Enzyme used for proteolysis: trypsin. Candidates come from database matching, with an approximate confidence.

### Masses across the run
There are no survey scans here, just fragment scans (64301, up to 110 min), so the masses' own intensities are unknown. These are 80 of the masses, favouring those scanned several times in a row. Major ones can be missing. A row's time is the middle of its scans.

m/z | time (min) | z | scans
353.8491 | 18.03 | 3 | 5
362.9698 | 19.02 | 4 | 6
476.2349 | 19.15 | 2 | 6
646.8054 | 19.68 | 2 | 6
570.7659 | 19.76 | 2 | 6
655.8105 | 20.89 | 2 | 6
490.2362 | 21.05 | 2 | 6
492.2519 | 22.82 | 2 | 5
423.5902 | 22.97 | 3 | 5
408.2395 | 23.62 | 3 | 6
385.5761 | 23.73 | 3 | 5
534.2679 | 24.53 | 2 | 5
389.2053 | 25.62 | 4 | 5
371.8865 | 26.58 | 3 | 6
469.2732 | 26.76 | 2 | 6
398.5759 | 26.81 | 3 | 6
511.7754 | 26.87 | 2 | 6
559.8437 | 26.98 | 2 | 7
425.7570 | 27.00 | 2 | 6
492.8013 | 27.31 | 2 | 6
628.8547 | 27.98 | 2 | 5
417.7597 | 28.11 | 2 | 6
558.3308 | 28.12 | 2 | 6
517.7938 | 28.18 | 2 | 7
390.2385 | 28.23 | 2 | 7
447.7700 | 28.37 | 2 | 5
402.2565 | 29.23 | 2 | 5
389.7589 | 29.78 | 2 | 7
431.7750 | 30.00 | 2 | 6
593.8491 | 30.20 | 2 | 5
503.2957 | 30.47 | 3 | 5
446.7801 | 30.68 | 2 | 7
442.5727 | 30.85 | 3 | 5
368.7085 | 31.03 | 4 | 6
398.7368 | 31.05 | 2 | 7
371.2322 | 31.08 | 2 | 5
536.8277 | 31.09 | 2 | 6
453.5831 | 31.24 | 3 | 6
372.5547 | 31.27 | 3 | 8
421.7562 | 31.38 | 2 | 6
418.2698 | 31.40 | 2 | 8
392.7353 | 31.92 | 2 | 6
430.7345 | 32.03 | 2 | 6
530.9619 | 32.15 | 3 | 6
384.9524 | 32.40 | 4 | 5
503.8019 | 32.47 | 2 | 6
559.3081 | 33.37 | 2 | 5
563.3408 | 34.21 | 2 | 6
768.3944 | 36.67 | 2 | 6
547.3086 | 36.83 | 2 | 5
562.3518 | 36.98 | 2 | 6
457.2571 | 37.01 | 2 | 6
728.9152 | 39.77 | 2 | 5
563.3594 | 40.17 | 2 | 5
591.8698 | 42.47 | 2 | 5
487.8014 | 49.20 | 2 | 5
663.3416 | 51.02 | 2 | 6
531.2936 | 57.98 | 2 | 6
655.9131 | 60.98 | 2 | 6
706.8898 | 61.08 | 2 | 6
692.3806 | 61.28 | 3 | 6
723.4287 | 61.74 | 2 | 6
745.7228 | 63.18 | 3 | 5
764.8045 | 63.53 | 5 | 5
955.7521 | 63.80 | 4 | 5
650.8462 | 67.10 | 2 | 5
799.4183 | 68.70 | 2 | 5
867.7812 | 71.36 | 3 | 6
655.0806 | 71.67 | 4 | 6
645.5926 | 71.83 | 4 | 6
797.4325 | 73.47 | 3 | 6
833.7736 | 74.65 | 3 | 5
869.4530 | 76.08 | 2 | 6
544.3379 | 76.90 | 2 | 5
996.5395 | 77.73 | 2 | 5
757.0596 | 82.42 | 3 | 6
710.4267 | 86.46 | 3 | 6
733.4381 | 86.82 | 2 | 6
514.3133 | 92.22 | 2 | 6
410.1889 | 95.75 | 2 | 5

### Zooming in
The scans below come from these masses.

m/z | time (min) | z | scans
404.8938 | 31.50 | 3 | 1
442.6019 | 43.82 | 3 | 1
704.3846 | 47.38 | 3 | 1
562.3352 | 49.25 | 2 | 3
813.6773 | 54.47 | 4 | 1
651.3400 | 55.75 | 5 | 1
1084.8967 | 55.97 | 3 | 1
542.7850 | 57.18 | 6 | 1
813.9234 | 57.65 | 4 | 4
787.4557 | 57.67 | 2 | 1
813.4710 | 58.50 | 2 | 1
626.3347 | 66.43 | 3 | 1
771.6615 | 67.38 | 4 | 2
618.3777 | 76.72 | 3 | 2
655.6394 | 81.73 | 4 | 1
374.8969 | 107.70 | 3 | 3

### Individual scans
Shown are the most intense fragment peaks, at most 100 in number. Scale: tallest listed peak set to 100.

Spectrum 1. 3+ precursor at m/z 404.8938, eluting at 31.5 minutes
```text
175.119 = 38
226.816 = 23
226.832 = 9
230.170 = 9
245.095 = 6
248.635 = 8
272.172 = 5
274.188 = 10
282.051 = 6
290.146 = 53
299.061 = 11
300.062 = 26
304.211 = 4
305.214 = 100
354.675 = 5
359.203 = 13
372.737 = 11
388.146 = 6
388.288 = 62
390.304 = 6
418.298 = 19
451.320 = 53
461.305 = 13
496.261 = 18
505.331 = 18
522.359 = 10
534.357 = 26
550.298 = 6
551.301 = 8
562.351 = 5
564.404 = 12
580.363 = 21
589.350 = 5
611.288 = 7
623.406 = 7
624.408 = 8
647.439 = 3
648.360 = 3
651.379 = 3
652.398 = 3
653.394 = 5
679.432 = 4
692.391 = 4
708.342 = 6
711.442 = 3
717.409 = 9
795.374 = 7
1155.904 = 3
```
Best match: (+304.21)-LSPDHSPR (almost certain, 99%)
Annotated peaks: 175.12 = y1, 248.64 = y4++, 272.17 = y2, 305.21 = intact tag, 354.68 = y6++, 359.20 = y3, 390.30 = a1, 418.30 = b1, 496.26 = y4, 505.33 = b2, 611.29 = y5, 708.34 = y6, 717.41 = b4, 795.37 = y7

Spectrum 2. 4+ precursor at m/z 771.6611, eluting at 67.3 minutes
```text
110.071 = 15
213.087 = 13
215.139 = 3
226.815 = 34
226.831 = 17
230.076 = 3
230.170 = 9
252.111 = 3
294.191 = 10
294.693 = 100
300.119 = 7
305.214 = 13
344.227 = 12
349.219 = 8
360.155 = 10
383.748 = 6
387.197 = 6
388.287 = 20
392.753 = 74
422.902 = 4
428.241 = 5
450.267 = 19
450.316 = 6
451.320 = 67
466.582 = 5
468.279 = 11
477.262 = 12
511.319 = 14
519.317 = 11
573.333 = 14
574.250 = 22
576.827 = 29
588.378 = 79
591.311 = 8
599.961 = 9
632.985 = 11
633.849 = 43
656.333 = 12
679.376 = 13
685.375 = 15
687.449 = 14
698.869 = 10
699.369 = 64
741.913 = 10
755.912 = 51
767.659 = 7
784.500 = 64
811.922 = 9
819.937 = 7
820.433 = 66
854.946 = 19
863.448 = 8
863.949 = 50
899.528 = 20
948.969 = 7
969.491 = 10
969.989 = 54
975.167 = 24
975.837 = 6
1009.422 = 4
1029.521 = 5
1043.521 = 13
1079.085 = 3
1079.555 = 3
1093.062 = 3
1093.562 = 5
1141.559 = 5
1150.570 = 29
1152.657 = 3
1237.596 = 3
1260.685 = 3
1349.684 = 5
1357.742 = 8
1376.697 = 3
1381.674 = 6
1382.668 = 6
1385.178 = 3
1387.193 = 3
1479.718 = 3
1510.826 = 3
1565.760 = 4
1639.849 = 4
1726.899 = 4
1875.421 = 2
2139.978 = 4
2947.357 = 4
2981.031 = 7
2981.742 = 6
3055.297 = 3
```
Best match: (+304.21)-GDK(+304.21)QDNMIESPDFVDPVHK(+304.21) (almost certain, 99%)
Annotated peaks: 110.07 = H immonium, 213.09 = internal-PD, 230.08 = internal-DN, 294.69 = y2++, 300.12 = internal-SPD, 305.21 = intact tag, 344.23 = y3++, 360.16 = internal-PDF, 392.75 = y4++, 450.27 = y5++, 451.32 = y1, 477.26 = b2, 519.32 = b4++, 573.33 = y7++, 574.25 = internal-PDFVD, 576.83 = b5++, 588.38 = y2, 633.85 = b6++, 679.38 = y9++, 687.45 = y3, 699.37 = b7++, 755.91 = b8++, 784.50 = y4, 811.92 = b9-NH3++, 820.43 = b9++, 854.95 = b10-H2O++, 863.95 = b10++, 899.53 = y5, 969.99 = b12++, 1043.52 = b13++, 1093.06 = b14++, 1093.56 = b14++ isotope, 1141.56 = b15-H2O++, 1150.57 = b15++, 1152.66 = b5, 1260.69 = y8, 1357.74 = y9, 1510.83 = b8, 1639.85 = b9, 1726.90 = b10

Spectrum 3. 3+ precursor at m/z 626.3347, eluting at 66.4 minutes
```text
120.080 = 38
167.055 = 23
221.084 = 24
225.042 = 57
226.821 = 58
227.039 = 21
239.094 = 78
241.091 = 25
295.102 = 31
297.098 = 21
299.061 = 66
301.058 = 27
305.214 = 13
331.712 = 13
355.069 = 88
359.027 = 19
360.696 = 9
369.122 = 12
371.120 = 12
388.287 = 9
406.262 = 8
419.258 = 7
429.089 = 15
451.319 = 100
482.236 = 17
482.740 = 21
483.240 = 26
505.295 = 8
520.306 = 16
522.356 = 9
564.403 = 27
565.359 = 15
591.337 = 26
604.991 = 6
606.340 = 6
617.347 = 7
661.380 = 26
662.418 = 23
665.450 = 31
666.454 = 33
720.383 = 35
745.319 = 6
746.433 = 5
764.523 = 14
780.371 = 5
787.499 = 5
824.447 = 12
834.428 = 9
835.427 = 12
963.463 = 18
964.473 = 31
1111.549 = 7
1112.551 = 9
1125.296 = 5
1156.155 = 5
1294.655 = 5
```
Best match: (+304.21)-NLEYFDEPNK(+304.21) (almost certain, 98%)
Annotated peaks: 120.08 = F immonium, 305.21 = intact tag, 331.71 = y3++, 419.26 = b1, 451.32 = y1, 565.36 = y2, 661.38 = b3, 662.42 = y3, 824.45 = b4
Further peaks fit a co-eluting peptide: (+304.21)-TNAENEFVTIK(+304.21), charge 3, m/z 625.35; its peaks: 520.31 = b2, 564.40 = y2, 665.45 = y3, 720.38 = b4, 764.52 = y4, 834.43 = b5

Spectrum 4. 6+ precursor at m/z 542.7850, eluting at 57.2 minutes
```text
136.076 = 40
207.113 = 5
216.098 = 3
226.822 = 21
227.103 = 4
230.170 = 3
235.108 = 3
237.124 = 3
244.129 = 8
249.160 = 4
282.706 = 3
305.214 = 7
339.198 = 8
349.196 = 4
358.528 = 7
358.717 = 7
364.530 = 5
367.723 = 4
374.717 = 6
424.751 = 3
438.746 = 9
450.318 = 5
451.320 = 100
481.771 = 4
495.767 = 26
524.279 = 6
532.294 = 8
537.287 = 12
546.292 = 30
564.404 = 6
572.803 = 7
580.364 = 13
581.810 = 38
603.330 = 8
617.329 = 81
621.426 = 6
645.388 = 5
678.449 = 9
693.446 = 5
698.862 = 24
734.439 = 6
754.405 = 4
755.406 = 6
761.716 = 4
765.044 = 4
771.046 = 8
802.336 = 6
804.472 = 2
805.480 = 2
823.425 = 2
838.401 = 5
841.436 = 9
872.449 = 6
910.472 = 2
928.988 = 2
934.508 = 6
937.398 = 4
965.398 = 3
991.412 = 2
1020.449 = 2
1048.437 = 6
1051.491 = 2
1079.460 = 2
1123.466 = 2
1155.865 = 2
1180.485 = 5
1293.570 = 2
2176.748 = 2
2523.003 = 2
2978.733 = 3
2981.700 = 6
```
Best match: (+304.21)-RTDAQNTAAYIGNGDRAETYTGGLK(+304.21) (almost certain, 99%)
Annotated peaks: 136.08 = Y immonium, 207.11 = internal-AY-CO, 216.10 = internal-NT, 235.11 = internal-AY, 244.13 = internal-TAA, 282.71 = y2++, 305.21 = intact tag, 339.20 = b3++, 374.72 = b4++, 438.75 = b5++, 451.32 = y1, 495.77 = b6++, 537.29 = b7-H2O++, 546.29 = b7++, 564.40 = y2, 572.80 = b8-H2O++, 581.81 = b8++, 617.33 = b9++, 621.43 = y3, 678.45 = y4, 698.86 = b10++, 755.41 = b11++

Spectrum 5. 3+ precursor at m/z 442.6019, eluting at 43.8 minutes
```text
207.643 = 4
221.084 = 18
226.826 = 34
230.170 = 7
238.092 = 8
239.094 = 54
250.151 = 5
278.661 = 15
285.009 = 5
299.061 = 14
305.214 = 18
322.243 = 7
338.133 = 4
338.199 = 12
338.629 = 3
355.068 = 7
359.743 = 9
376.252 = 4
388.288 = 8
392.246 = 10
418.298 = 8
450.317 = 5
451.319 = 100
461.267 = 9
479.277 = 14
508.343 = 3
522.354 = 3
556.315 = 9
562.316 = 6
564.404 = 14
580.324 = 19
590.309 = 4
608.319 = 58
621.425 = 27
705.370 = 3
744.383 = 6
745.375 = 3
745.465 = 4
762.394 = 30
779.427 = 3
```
Best match: (+304.21)-SSEPGIK(+304.21) (almost certain, 99%)
Annotated peaks: 305.21 = intact tag, 359.74 = y4++, 392.25 = b1, 451.32 = y1, 461.27 = b2-H2O, 479.28 = b2, 564.40 = y2, 580.32 = a3, 590.31 = b3-H2O, 608.32 = b3, 621.43 = y3, 705.37 = b4, 744.38 = b5-H2O, 762.39 = b5

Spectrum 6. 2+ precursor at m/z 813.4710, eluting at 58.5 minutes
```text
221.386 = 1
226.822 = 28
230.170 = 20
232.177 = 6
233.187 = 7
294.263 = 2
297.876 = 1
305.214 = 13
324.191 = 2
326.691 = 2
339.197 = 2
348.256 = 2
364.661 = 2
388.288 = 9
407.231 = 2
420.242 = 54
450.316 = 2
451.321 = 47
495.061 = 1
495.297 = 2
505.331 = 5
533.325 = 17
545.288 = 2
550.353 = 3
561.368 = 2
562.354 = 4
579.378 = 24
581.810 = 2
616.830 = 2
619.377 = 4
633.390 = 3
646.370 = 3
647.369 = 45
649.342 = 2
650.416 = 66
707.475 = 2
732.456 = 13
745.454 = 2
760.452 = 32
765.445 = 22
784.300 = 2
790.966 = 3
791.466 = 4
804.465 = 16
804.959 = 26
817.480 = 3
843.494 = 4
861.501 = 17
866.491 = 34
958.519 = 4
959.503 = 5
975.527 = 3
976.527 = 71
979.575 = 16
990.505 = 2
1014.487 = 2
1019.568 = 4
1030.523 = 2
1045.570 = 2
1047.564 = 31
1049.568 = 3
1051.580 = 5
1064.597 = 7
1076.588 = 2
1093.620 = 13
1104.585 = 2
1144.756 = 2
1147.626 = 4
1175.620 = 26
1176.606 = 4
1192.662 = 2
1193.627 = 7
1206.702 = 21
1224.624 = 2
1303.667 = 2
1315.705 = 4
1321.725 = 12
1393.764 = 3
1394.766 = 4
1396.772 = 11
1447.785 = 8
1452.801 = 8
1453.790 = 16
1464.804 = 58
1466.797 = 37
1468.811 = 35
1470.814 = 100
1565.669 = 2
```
Best match: (+304.21)-DLNLTDAQK(+304.21) (almost certain, 99%)
Annotated peaks: 305.21 = intact tag, 420.24 = b1, 451.32 = y1, 505.33 = a2, 533.33 = b2, 561.37 = y2-H2O, 562.35 = y2-NH3, 579.38 = y2, 619.38 = a3, 633.39 = y3-NH3, 647.37 = b3, 650.42 = y3, 732.46 = a4, 760.45 = b4, 765.45 = y4, 804.47 = precursor-H2O++, 804.96 = precursor-NH3++, 843.49 = b5-H2O, 861.50 = b5, 866.49 = y5, 958.52 = b6-H2O, 959.50 = b6-NH3, 976.53 = b6, 979.58 = y6, 1019.57 = a7, 1047.56 = b7, 1076.59 = y7-NH3, 1093.62 = y7, 1147.63 = a8, 1175.62 = b8, 1206.70 = y8

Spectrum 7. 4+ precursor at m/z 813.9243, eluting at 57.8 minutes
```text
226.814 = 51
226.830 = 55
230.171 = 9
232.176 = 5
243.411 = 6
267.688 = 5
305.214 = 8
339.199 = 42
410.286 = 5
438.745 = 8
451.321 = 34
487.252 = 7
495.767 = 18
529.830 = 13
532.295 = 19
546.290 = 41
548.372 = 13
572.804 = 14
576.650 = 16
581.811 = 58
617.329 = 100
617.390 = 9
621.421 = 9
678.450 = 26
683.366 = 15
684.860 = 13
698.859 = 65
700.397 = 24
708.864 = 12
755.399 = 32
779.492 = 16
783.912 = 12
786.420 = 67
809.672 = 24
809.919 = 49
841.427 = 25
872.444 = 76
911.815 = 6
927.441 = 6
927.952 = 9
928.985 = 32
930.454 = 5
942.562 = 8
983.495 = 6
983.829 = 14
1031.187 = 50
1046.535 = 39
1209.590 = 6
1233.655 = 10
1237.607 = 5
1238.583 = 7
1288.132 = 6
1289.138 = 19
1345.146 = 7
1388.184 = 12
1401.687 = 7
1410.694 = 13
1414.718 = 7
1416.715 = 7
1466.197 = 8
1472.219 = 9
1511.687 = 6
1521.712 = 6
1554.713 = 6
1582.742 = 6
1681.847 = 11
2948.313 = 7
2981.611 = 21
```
Relative to scan 4, this peptide measures about 1.00 Da heavier. The peaks in common include that scan's b7++, b8++, b9++, b10++, b11++, y1, y3 and y4.
Best match: (+304.21)-RTDAQNTAAYIGN(+0.98)GDRAETYTGGLK(+304.21) (almost certain, 99%)
Annotated peaks: 305.21 = intact tag, 339.20 = b3++, 438.75 = b5++, 451.32 = y1, 487.25 = b6-NH3++, 495.77 = b6++, 546.29 = b7++, 572.80 = b8-H2O++, 581.81 = b8++, 617.33 = b9++, 621.42 = y3, 678.45 = y4, 698.86 = b10++, 700.40 = y10++, 755.40 = b11++, 779.49 = y5, 783.91 = b12++, 786.42 = y12++, 809.67 = precursor-NH3++++, 809.92 = precursor-NH3++++ isotope, 841.43 = b13++, 872.44 = y14++, 927.44 = b15++, 928.99 = y15++, 942.56 = y6, 1233.66 = b9, 1237.61 = b20++, 1288.13 = b21++, 1345.15 = b23++, 1388.18 = y24-NH3++, 1401.69 = b24++, 1681.85 = b13

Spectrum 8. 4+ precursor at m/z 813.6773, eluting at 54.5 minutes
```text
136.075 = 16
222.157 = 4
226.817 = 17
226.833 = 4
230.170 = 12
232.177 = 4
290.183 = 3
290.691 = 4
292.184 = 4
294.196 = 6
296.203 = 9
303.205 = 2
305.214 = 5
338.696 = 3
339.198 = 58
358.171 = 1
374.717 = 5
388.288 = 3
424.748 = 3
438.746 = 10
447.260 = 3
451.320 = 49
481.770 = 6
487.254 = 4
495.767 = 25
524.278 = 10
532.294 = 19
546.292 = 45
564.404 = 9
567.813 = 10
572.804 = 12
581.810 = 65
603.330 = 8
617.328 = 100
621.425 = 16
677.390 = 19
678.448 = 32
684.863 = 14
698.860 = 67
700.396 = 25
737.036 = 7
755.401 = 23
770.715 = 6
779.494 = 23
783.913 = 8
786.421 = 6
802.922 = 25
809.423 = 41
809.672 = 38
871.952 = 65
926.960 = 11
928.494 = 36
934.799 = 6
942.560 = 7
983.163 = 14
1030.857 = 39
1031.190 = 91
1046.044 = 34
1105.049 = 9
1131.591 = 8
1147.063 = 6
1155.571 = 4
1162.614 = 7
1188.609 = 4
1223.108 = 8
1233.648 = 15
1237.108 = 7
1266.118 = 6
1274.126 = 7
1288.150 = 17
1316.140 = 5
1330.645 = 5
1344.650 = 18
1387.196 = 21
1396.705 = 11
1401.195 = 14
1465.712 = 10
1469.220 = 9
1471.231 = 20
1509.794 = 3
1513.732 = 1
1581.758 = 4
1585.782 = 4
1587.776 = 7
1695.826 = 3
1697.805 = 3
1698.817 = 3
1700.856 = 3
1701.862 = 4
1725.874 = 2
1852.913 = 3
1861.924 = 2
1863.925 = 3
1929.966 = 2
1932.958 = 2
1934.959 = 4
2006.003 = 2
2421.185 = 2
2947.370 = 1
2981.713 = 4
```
The same neutral mass as scan 4, in a different charge state, but 3 min earlier. Recurring here: scan 4's b8++, b9++, b10++, b11++, y1, y2, y3 and y4.
Best match: (+304.21)-RTDAQNTAAYIGNGDRAETYTGGLK(+304.21) (almost certain, 99%)
Annotated peaks: 136.08 = Y immonium, 305.21 = intact tag, 339.20 = b3++, 358.17 = internal-NTAA, 374.72 = b4++, 438.75 = b5++, 451.32 = y1, 487.25 = b6-NH3++, 495.77 = b6++, 546.29 = b7++, 564.40 = y2, 572.80 = b8-H2O++, 581.81 = b8++, 617.33 = b9++, 621.43 = y3, 677.39 = b3, 678.45 = y4, 698.86 = b10++, 700.40 = y10++, 737.04 = b18+++, 755.40 = b11++, 770.72 = b19+++, 779.49 = y5, 783.91 = b12++, 786.42 = y12++, 809.42 = precursor-NH3++++, 809.67 = precursor-NH3++++ isotope, 871.95 = y14++, 926.96 = b15++, 928.49 = y15++, 942.56 = y6, 1105.05 = b18++, 1131.59 = y19++, 1147.06 = b19-NH3++, 1155.57 = b19++, 1162.61 = b8, 1188.61 = y20++, 1233.65 = b9, 1237.11 = b20++, 1288.15 = y22++, 1316.14 = b22++, 1344.65 = b23++, 1387.20 = y24-H2O++, 1396.71 = b10, 1401.20 = b24++, 1509.79 = b11, 1725.87 = y14-NH3, 1852.91 = b15

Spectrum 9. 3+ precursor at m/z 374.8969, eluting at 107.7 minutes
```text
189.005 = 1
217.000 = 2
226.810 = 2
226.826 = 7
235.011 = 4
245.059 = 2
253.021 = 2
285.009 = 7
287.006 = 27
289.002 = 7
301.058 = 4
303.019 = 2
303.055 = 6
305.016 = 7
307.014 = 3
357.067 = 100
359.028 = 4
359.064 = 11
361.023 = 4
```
Best match: unknown

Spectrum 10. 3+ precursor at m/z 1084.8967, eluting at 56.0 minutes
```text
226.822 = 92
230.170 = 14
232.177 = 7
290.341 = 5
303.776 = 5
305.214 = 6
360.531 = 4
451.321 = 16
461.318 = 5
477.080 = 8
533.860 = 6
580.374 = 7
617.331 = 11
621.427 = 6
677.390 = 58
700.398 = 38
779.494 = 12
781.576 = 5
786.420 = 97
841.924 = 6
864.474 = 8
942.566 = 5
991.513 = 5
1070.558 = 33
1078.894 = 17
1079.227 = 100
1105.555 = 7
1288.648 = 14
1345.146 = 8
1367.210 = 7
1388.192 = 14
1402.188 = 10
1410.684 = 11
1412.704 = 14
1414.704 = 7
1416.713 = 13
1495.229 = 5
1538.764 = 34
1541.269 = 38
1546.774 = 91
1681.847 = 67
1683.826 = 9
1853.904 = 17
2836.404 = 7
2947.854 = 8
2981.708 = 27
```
Same neutral mass as scan 7, at another charge, but 2 min earlier. Shared peaks include scan 7's b13, b23++, y1, y3, y5, y6, y10++ and y12++.
Best match: (+304.21)-RTDAQNTAAYIGN(+0.98)GDRAETYTGGLK(+304.21) (highly likely, 90%)
Annotated peaks: 305.21 = intact tag, 451.32 = y1, 461.32 = b1, 617.33 = b9++, 621.43 = y3, 677.39 = b3, 700.40 = y10++, 779.49 = y5, 786.42 = y12++, 942.57 = y6, 1078.89 = precursor-H2O+++, 1079.23 = precursor-NH3+++, 1105.56 = b18++, 1288.65 = y22++, 1345.15 = b23++, 1388.19 = y24-NH3++, 1681.85 = b13, 1853.90 = b15

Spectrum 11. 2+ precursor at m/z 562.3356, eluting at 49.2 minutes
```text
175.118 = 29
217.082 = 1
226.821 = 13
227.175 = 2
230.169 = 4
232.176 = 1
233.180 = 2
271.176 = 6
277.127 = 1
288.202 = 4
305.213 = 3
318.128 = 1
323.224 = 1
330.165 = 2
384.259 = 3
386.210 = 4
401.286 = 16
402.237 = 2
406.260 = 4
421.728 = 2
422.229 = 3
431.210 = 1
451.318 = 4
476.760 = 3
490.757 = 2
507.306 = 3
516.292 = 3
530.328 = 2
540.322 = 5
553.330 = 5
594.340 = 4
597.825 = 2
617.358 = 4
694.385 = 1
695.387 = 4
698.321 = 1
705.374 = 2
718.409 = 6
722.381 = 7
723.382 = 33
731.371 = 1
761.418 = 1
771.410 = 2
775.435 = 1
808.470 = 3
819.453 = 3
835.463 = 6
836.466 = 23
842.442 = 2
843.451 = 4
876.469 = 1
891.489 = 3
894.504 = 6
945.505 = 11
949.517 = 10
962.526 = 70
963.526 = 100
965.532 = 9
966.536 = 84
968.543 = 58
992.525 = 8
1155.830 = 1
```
Best match: (+304.21)-TTSELLR (almost certain, 99%)
Annotated peaks: 175.12 = y1, 271.18 = y2-NH3, 288.20 = y2, 305.21 = intact tag, 318.13 = internal-TSE, 330.17 = internal-SEL, 384.26 = y3-NH3, 401.29 = y3, 406.26 = b1, 431.21 = internal-TSEL, 507.31 = b2, 530.33 = y4, 553.33 = precursor-H2O++, 594.34 = b3, 617.36 = y5, 695.39 = a4, 705.37 = b4-H2O, 718.41 = y6, 723.38 = b4, 808.47 = a5, 836.47 = b5

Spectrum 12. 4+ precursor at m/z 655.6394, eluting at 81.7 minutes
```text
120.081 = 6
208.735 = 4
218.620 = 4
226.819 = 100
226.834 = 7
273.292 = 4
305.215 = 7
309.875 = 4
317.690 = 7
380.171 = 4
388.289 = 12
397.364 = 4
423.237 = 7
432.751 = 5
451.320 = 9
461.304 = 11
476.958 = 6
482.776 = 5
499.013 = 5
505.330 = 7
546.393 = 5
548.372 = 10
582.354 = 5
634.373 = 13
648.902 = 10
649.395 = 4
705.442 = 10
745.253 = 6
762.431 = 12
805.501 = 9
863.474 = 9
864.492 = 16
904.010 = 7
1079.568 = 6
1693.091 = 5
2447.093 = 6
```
Best match: (+304.21)-SIEQTFSIIK(+304.21)PNAMK(+304.21) (almost certain, 99%)
Annotated peaks: 120.08 = F immonium, 305.22 = intact tag, 432.75 = y5++, 451.32 = y1, 505.33 = b2, 582.35 = y2, 634.37 = b3, 648.90 = y6++, 705.44 = y7++, 762.43 = b4, 805.50 = y9++, 863.47 = b5, 864.49 = y5, 1079.57 = b7-H2O

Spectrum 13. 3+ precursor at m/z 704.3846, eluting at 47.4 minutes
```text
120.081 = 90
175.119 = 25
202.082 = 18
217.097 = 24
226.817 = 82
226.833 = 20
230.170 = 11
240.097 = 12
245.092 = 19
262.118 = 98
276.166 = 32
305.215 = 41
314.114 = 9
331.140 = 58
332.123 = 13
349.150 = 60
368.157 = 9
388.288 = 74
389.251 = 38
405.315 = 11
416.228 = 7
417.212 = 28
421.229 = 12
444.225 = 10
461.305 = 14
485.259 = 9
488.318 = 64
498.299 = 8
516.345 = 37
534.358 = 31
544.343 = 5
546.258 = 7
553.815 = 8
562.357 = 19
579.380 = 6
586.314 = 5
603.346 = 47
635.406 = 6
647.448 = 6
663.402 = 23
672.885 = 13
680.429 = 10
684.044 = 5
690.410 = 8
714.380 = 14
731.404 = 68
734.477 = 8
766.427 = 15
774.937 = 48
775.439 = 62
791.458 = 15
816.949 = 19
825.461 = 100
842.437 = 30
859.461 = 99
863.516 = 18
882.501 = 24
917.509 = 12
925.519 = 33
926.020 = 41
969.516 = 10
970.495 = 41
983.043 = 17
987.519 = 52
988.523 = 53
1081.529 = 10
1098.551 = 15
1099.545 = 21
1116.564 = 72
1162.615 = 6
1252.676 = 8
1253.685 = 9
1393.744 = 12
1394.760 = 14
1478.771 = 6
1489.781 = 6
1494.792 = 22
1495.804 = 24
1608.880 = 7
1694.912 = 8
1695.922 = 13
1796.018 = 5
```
Best match: FNSLTK(+304.21)EQQQDVITR (almost certain, 99%)
Annotated peaks: 120.08 = F immonium, 175.12 = y1, 202.08 = internal-NS, 245.09 = b2-NH3, 262.12 = b2, 276.17 = y2, 305.22 = intact tag, 331.14 = b3-H2O, 332.12 = b3-NH3, 349.15 = b3, 389.25 = y3, 421.23 = y7-H2O++, 444.23 = b4-H2O, 485.26 = y8-H2O++, 488.32 = y4, 498.30 = b6++, 516.35 = internal-TK(+304.21)-H2O, 534.36 = internal-TK(+304.21), 546.26 = b5-NH3, 553.82 = b7-H2O++, 586.31 = y5-NH3, 603.35 = y5, 663.40 = internal-TK(+304.21)E, 690.41 = internal-K(+304.21)EQ, 714.38 = y6-NH3, 731.40 = y6, 734.48 = internal-SLTK(+304.21), 766.43 = y10-NH3++, 774.94 = y10++, 775.44 = y10++ isotope, 791.46 = internal-TK(+304.21)EQ, 816.95 = y11-NH3++, 825.46 = y11++, 842.44 = y7-NH3, 859.46 = y7, 925.52 = y13++, 926.02 = y13++ isotope, 969.52 = y8-H2O, 970.50 = y8-NH3, 987.52 = y8, 988.52 = y8 isotope, 1098.55 = y9-H2O, 1099.55 = y9-NH3, 1116.56 = y9, 1252.68 = b8, 1253.69 = b8 isotope

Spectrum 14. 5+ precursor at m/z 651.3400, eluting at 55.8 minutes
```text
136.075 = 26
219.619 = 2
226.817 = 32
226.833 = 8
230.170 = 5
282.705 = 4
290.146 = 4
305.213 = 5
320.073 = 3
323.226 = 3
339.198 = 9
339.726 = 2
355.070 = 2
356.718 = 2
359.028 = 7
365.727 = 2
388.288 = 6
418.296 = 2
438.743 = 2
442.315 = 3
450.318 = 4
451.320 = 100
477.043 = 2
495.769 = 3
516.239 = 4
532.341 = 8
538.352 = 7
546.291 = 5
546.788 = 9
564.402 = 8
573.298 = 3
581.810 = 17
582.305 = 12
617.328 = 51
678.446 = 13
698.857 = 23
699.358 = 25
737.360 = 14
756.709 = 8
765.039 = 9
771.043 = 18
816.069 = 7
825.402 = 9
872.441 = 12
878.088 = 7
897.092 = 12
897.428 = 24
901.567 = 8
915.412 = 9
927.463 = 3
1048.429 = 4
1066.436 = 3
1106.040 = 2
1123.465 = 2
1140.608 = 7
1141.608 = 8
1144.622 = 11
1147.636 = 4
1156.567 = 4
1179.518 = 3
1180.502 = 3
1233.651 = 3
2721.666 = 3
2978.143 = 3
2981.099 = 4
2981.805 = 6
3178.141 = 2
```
The same neutral mass as scan 7, at another charge, but 2 min earlier. Recurring here: scan 7's b7++, b8++, b9, b9++, b10++, y1, y4 and y14++.
Best match: (+304.21)-RTDAQNTAAYIGN(+0.98)GDRAETYTGGLK(+304.21) (highly likely, 90%)
Annotated peaks: 136.08 = Y immonium, 282.71 = y2++, 305.21 = intact tag, 339.20 = b3++, 339.73 = y4++, 438.74 = b5++, 451.32 = y1, 495.77 = b6++, 546.29 = b7++, 564.40 = y2, 573.30 = b8-NH3++, 581.81 = b8++, 617.33 = b9++, 678.45 = y4, 698.86 = b10++, 699.36 = b10++ isotope, 737.36 = b18+++, 771.04 = b19+++, 825.40 = b20+++, 872.44 = y14++, 878.09 = b22+++, 897.09 = b23+++, 897.43 = b23+++ isotope, 927.46 = b15++, 1233.65 = b9

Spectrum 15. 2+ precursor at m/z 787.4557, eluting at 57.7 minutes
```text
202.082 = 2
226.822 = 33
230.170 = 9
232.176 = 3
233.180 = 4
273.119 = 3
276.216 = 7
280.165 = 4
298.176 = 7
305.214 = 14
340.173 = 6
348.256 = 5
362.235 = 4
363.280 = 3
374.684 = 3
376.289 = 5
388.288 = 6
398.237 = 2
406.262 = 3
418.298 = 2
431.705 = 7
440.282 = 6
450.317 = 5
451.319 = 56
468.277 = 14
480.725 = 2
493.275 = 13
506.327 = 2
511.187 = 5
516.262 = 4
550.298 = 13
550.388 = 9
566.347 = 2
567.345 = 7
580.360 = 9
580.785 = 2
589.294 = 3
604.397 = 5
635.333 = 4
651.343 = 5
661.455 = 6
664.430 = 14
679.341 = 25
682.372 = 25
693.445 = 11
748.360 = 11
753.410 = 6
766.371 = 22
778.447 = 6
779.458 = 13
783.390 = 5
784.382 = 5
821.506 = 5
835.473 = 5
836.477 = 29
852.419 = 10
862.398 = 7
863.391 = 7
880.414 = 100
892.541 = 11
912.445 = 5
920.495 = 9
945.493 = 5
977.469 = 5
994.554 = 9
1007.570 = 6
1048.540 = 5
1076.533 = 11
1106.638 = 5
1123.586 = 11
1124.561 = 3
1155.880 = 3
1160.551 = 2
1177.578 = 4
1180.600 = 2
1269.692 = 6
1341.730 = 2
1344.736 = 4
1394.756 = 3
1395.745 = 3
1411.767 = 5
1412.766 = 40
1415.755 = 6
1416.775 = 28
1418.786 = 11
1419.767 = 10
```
Best match: (+304.21)-YVDAQIEK(+304.21) (almost certain, 99%)
Annotated peaks: 305.21 = intact tag, 440.28 = a1, 451.32 = y1, 468.28 = b1, 567.35 = b2, 580.36 = y2, 682.37 = b3, 693.45 = y3, 753.41 = b4, 778.45 = precursor-H2O++, 821.51 = y4, 892.54 = y5, 994.55 = b6, 1007.57 = y6, 1106.64 = y7, 1123.59 = b7

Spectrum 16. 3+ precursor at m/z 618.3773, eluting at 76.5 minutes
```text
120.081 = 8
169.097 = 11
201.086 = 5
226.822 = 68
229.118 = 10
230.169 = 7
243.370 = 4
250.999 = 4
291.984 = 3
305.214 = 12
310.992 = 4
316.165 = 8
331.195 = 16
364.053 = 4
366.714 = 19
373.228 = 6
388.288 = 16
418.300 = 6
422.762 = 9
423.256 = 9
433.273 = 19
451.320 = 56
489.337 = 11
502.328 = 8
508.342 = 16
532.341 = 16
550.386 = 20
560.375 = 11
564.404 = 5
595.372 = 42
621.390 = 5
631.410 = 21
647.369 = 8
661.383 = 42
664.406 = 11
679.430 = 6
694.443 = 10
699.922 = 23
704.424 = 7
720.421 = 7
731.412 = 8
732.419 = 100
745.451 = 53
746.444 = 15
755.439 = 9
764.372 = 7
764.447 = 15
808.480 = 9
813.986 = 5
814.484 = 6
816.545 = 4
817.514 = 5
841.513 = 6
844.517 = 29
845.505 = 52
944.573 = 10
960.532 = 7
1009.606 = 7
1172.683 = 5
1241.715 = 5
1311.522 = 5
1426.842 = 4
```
Best match: (+304.21)-IAAANVPAFVSGK(+304.21) (almost certain, 99%)
Annotated peaks: 120.08 = F immonium, 305.21 = intact tag, 316.17 = internal-PAF, 418.30 = b1, 451.32 = y1, 489.34 = b2, 508.34 = y2, 560.38 = b3, 595.37 = y3, 631.41 = b4, 647.37 = y10++, 694.44 = y4, 745.45 = b5, 841.51 = y5, 844.52 = b6, 1009.61 = y7, 1241.72 = b10-NH3
Further peaks fit a co-eluting peptide: (+304.21)-QVEALVEASK(+304.21)EEVK(+304.21), charge 4, m/z 618.62; its peaks: 532.34 = b2, 550.39 = y2, 661.38 = b3, 679.43 = y3, 732.42 = b4, 808.48 = y4, 845.51 = b5, 944.57 = b6

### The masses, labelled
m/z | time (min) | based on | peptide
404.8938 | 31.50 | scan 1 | (+304.21)-LSPDHSPR
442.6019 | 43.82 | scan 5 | (+304.21)-SSEPGIK(+304.21)
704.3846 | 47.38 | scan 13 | FNSLTK(+304.21)EQQQDVITR
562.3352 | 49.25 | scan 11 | (+304.21)-TTSELLR
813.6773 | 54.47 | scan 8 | (+304.21)-RTDAQNTAAYIGNGDRAETYTGGLK(+304.21)
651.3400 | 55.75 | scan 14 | (+304.21)-RTDAQNTAAYIGN(+0.98)GDRAETYTGGLK(+304.21)
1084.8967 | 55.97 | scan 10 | (+304.21)-RTDAQNTAAYIGN(+0.98)GDRAETYTGGLK(+304.21)
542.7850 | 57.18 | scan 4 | (+304.21)-RTDAQNTAAYIGNGDRAETYTGGLK(+304.21)
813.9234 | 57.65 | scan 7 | (+304.21)-RTDAQNTAAYIGN(+0.98)GDRAETYTGGLK(+304.21)
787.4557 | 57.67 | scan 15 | (+304.21)-YVDAQIEK(+304.21)
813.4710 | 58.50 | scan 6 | (+304.21)-DLNLTDAQK(+304.21)
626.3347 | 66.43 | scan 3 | (+304.21)-NLEYFDEPNK(+304.21)
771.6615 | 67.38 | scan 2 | (+304.21)-GDK(+304.21)QDNMIESPDFVDPVHK(+304.21)
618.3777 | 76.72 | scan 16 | (+304.21)-IAAANVPAFVSGK(+304.21)
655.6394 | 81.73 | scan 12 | (+304.21)-SIEQTFSIIK(+304.21)PNAMK(+304.21)
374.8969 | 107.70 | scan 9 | unassigned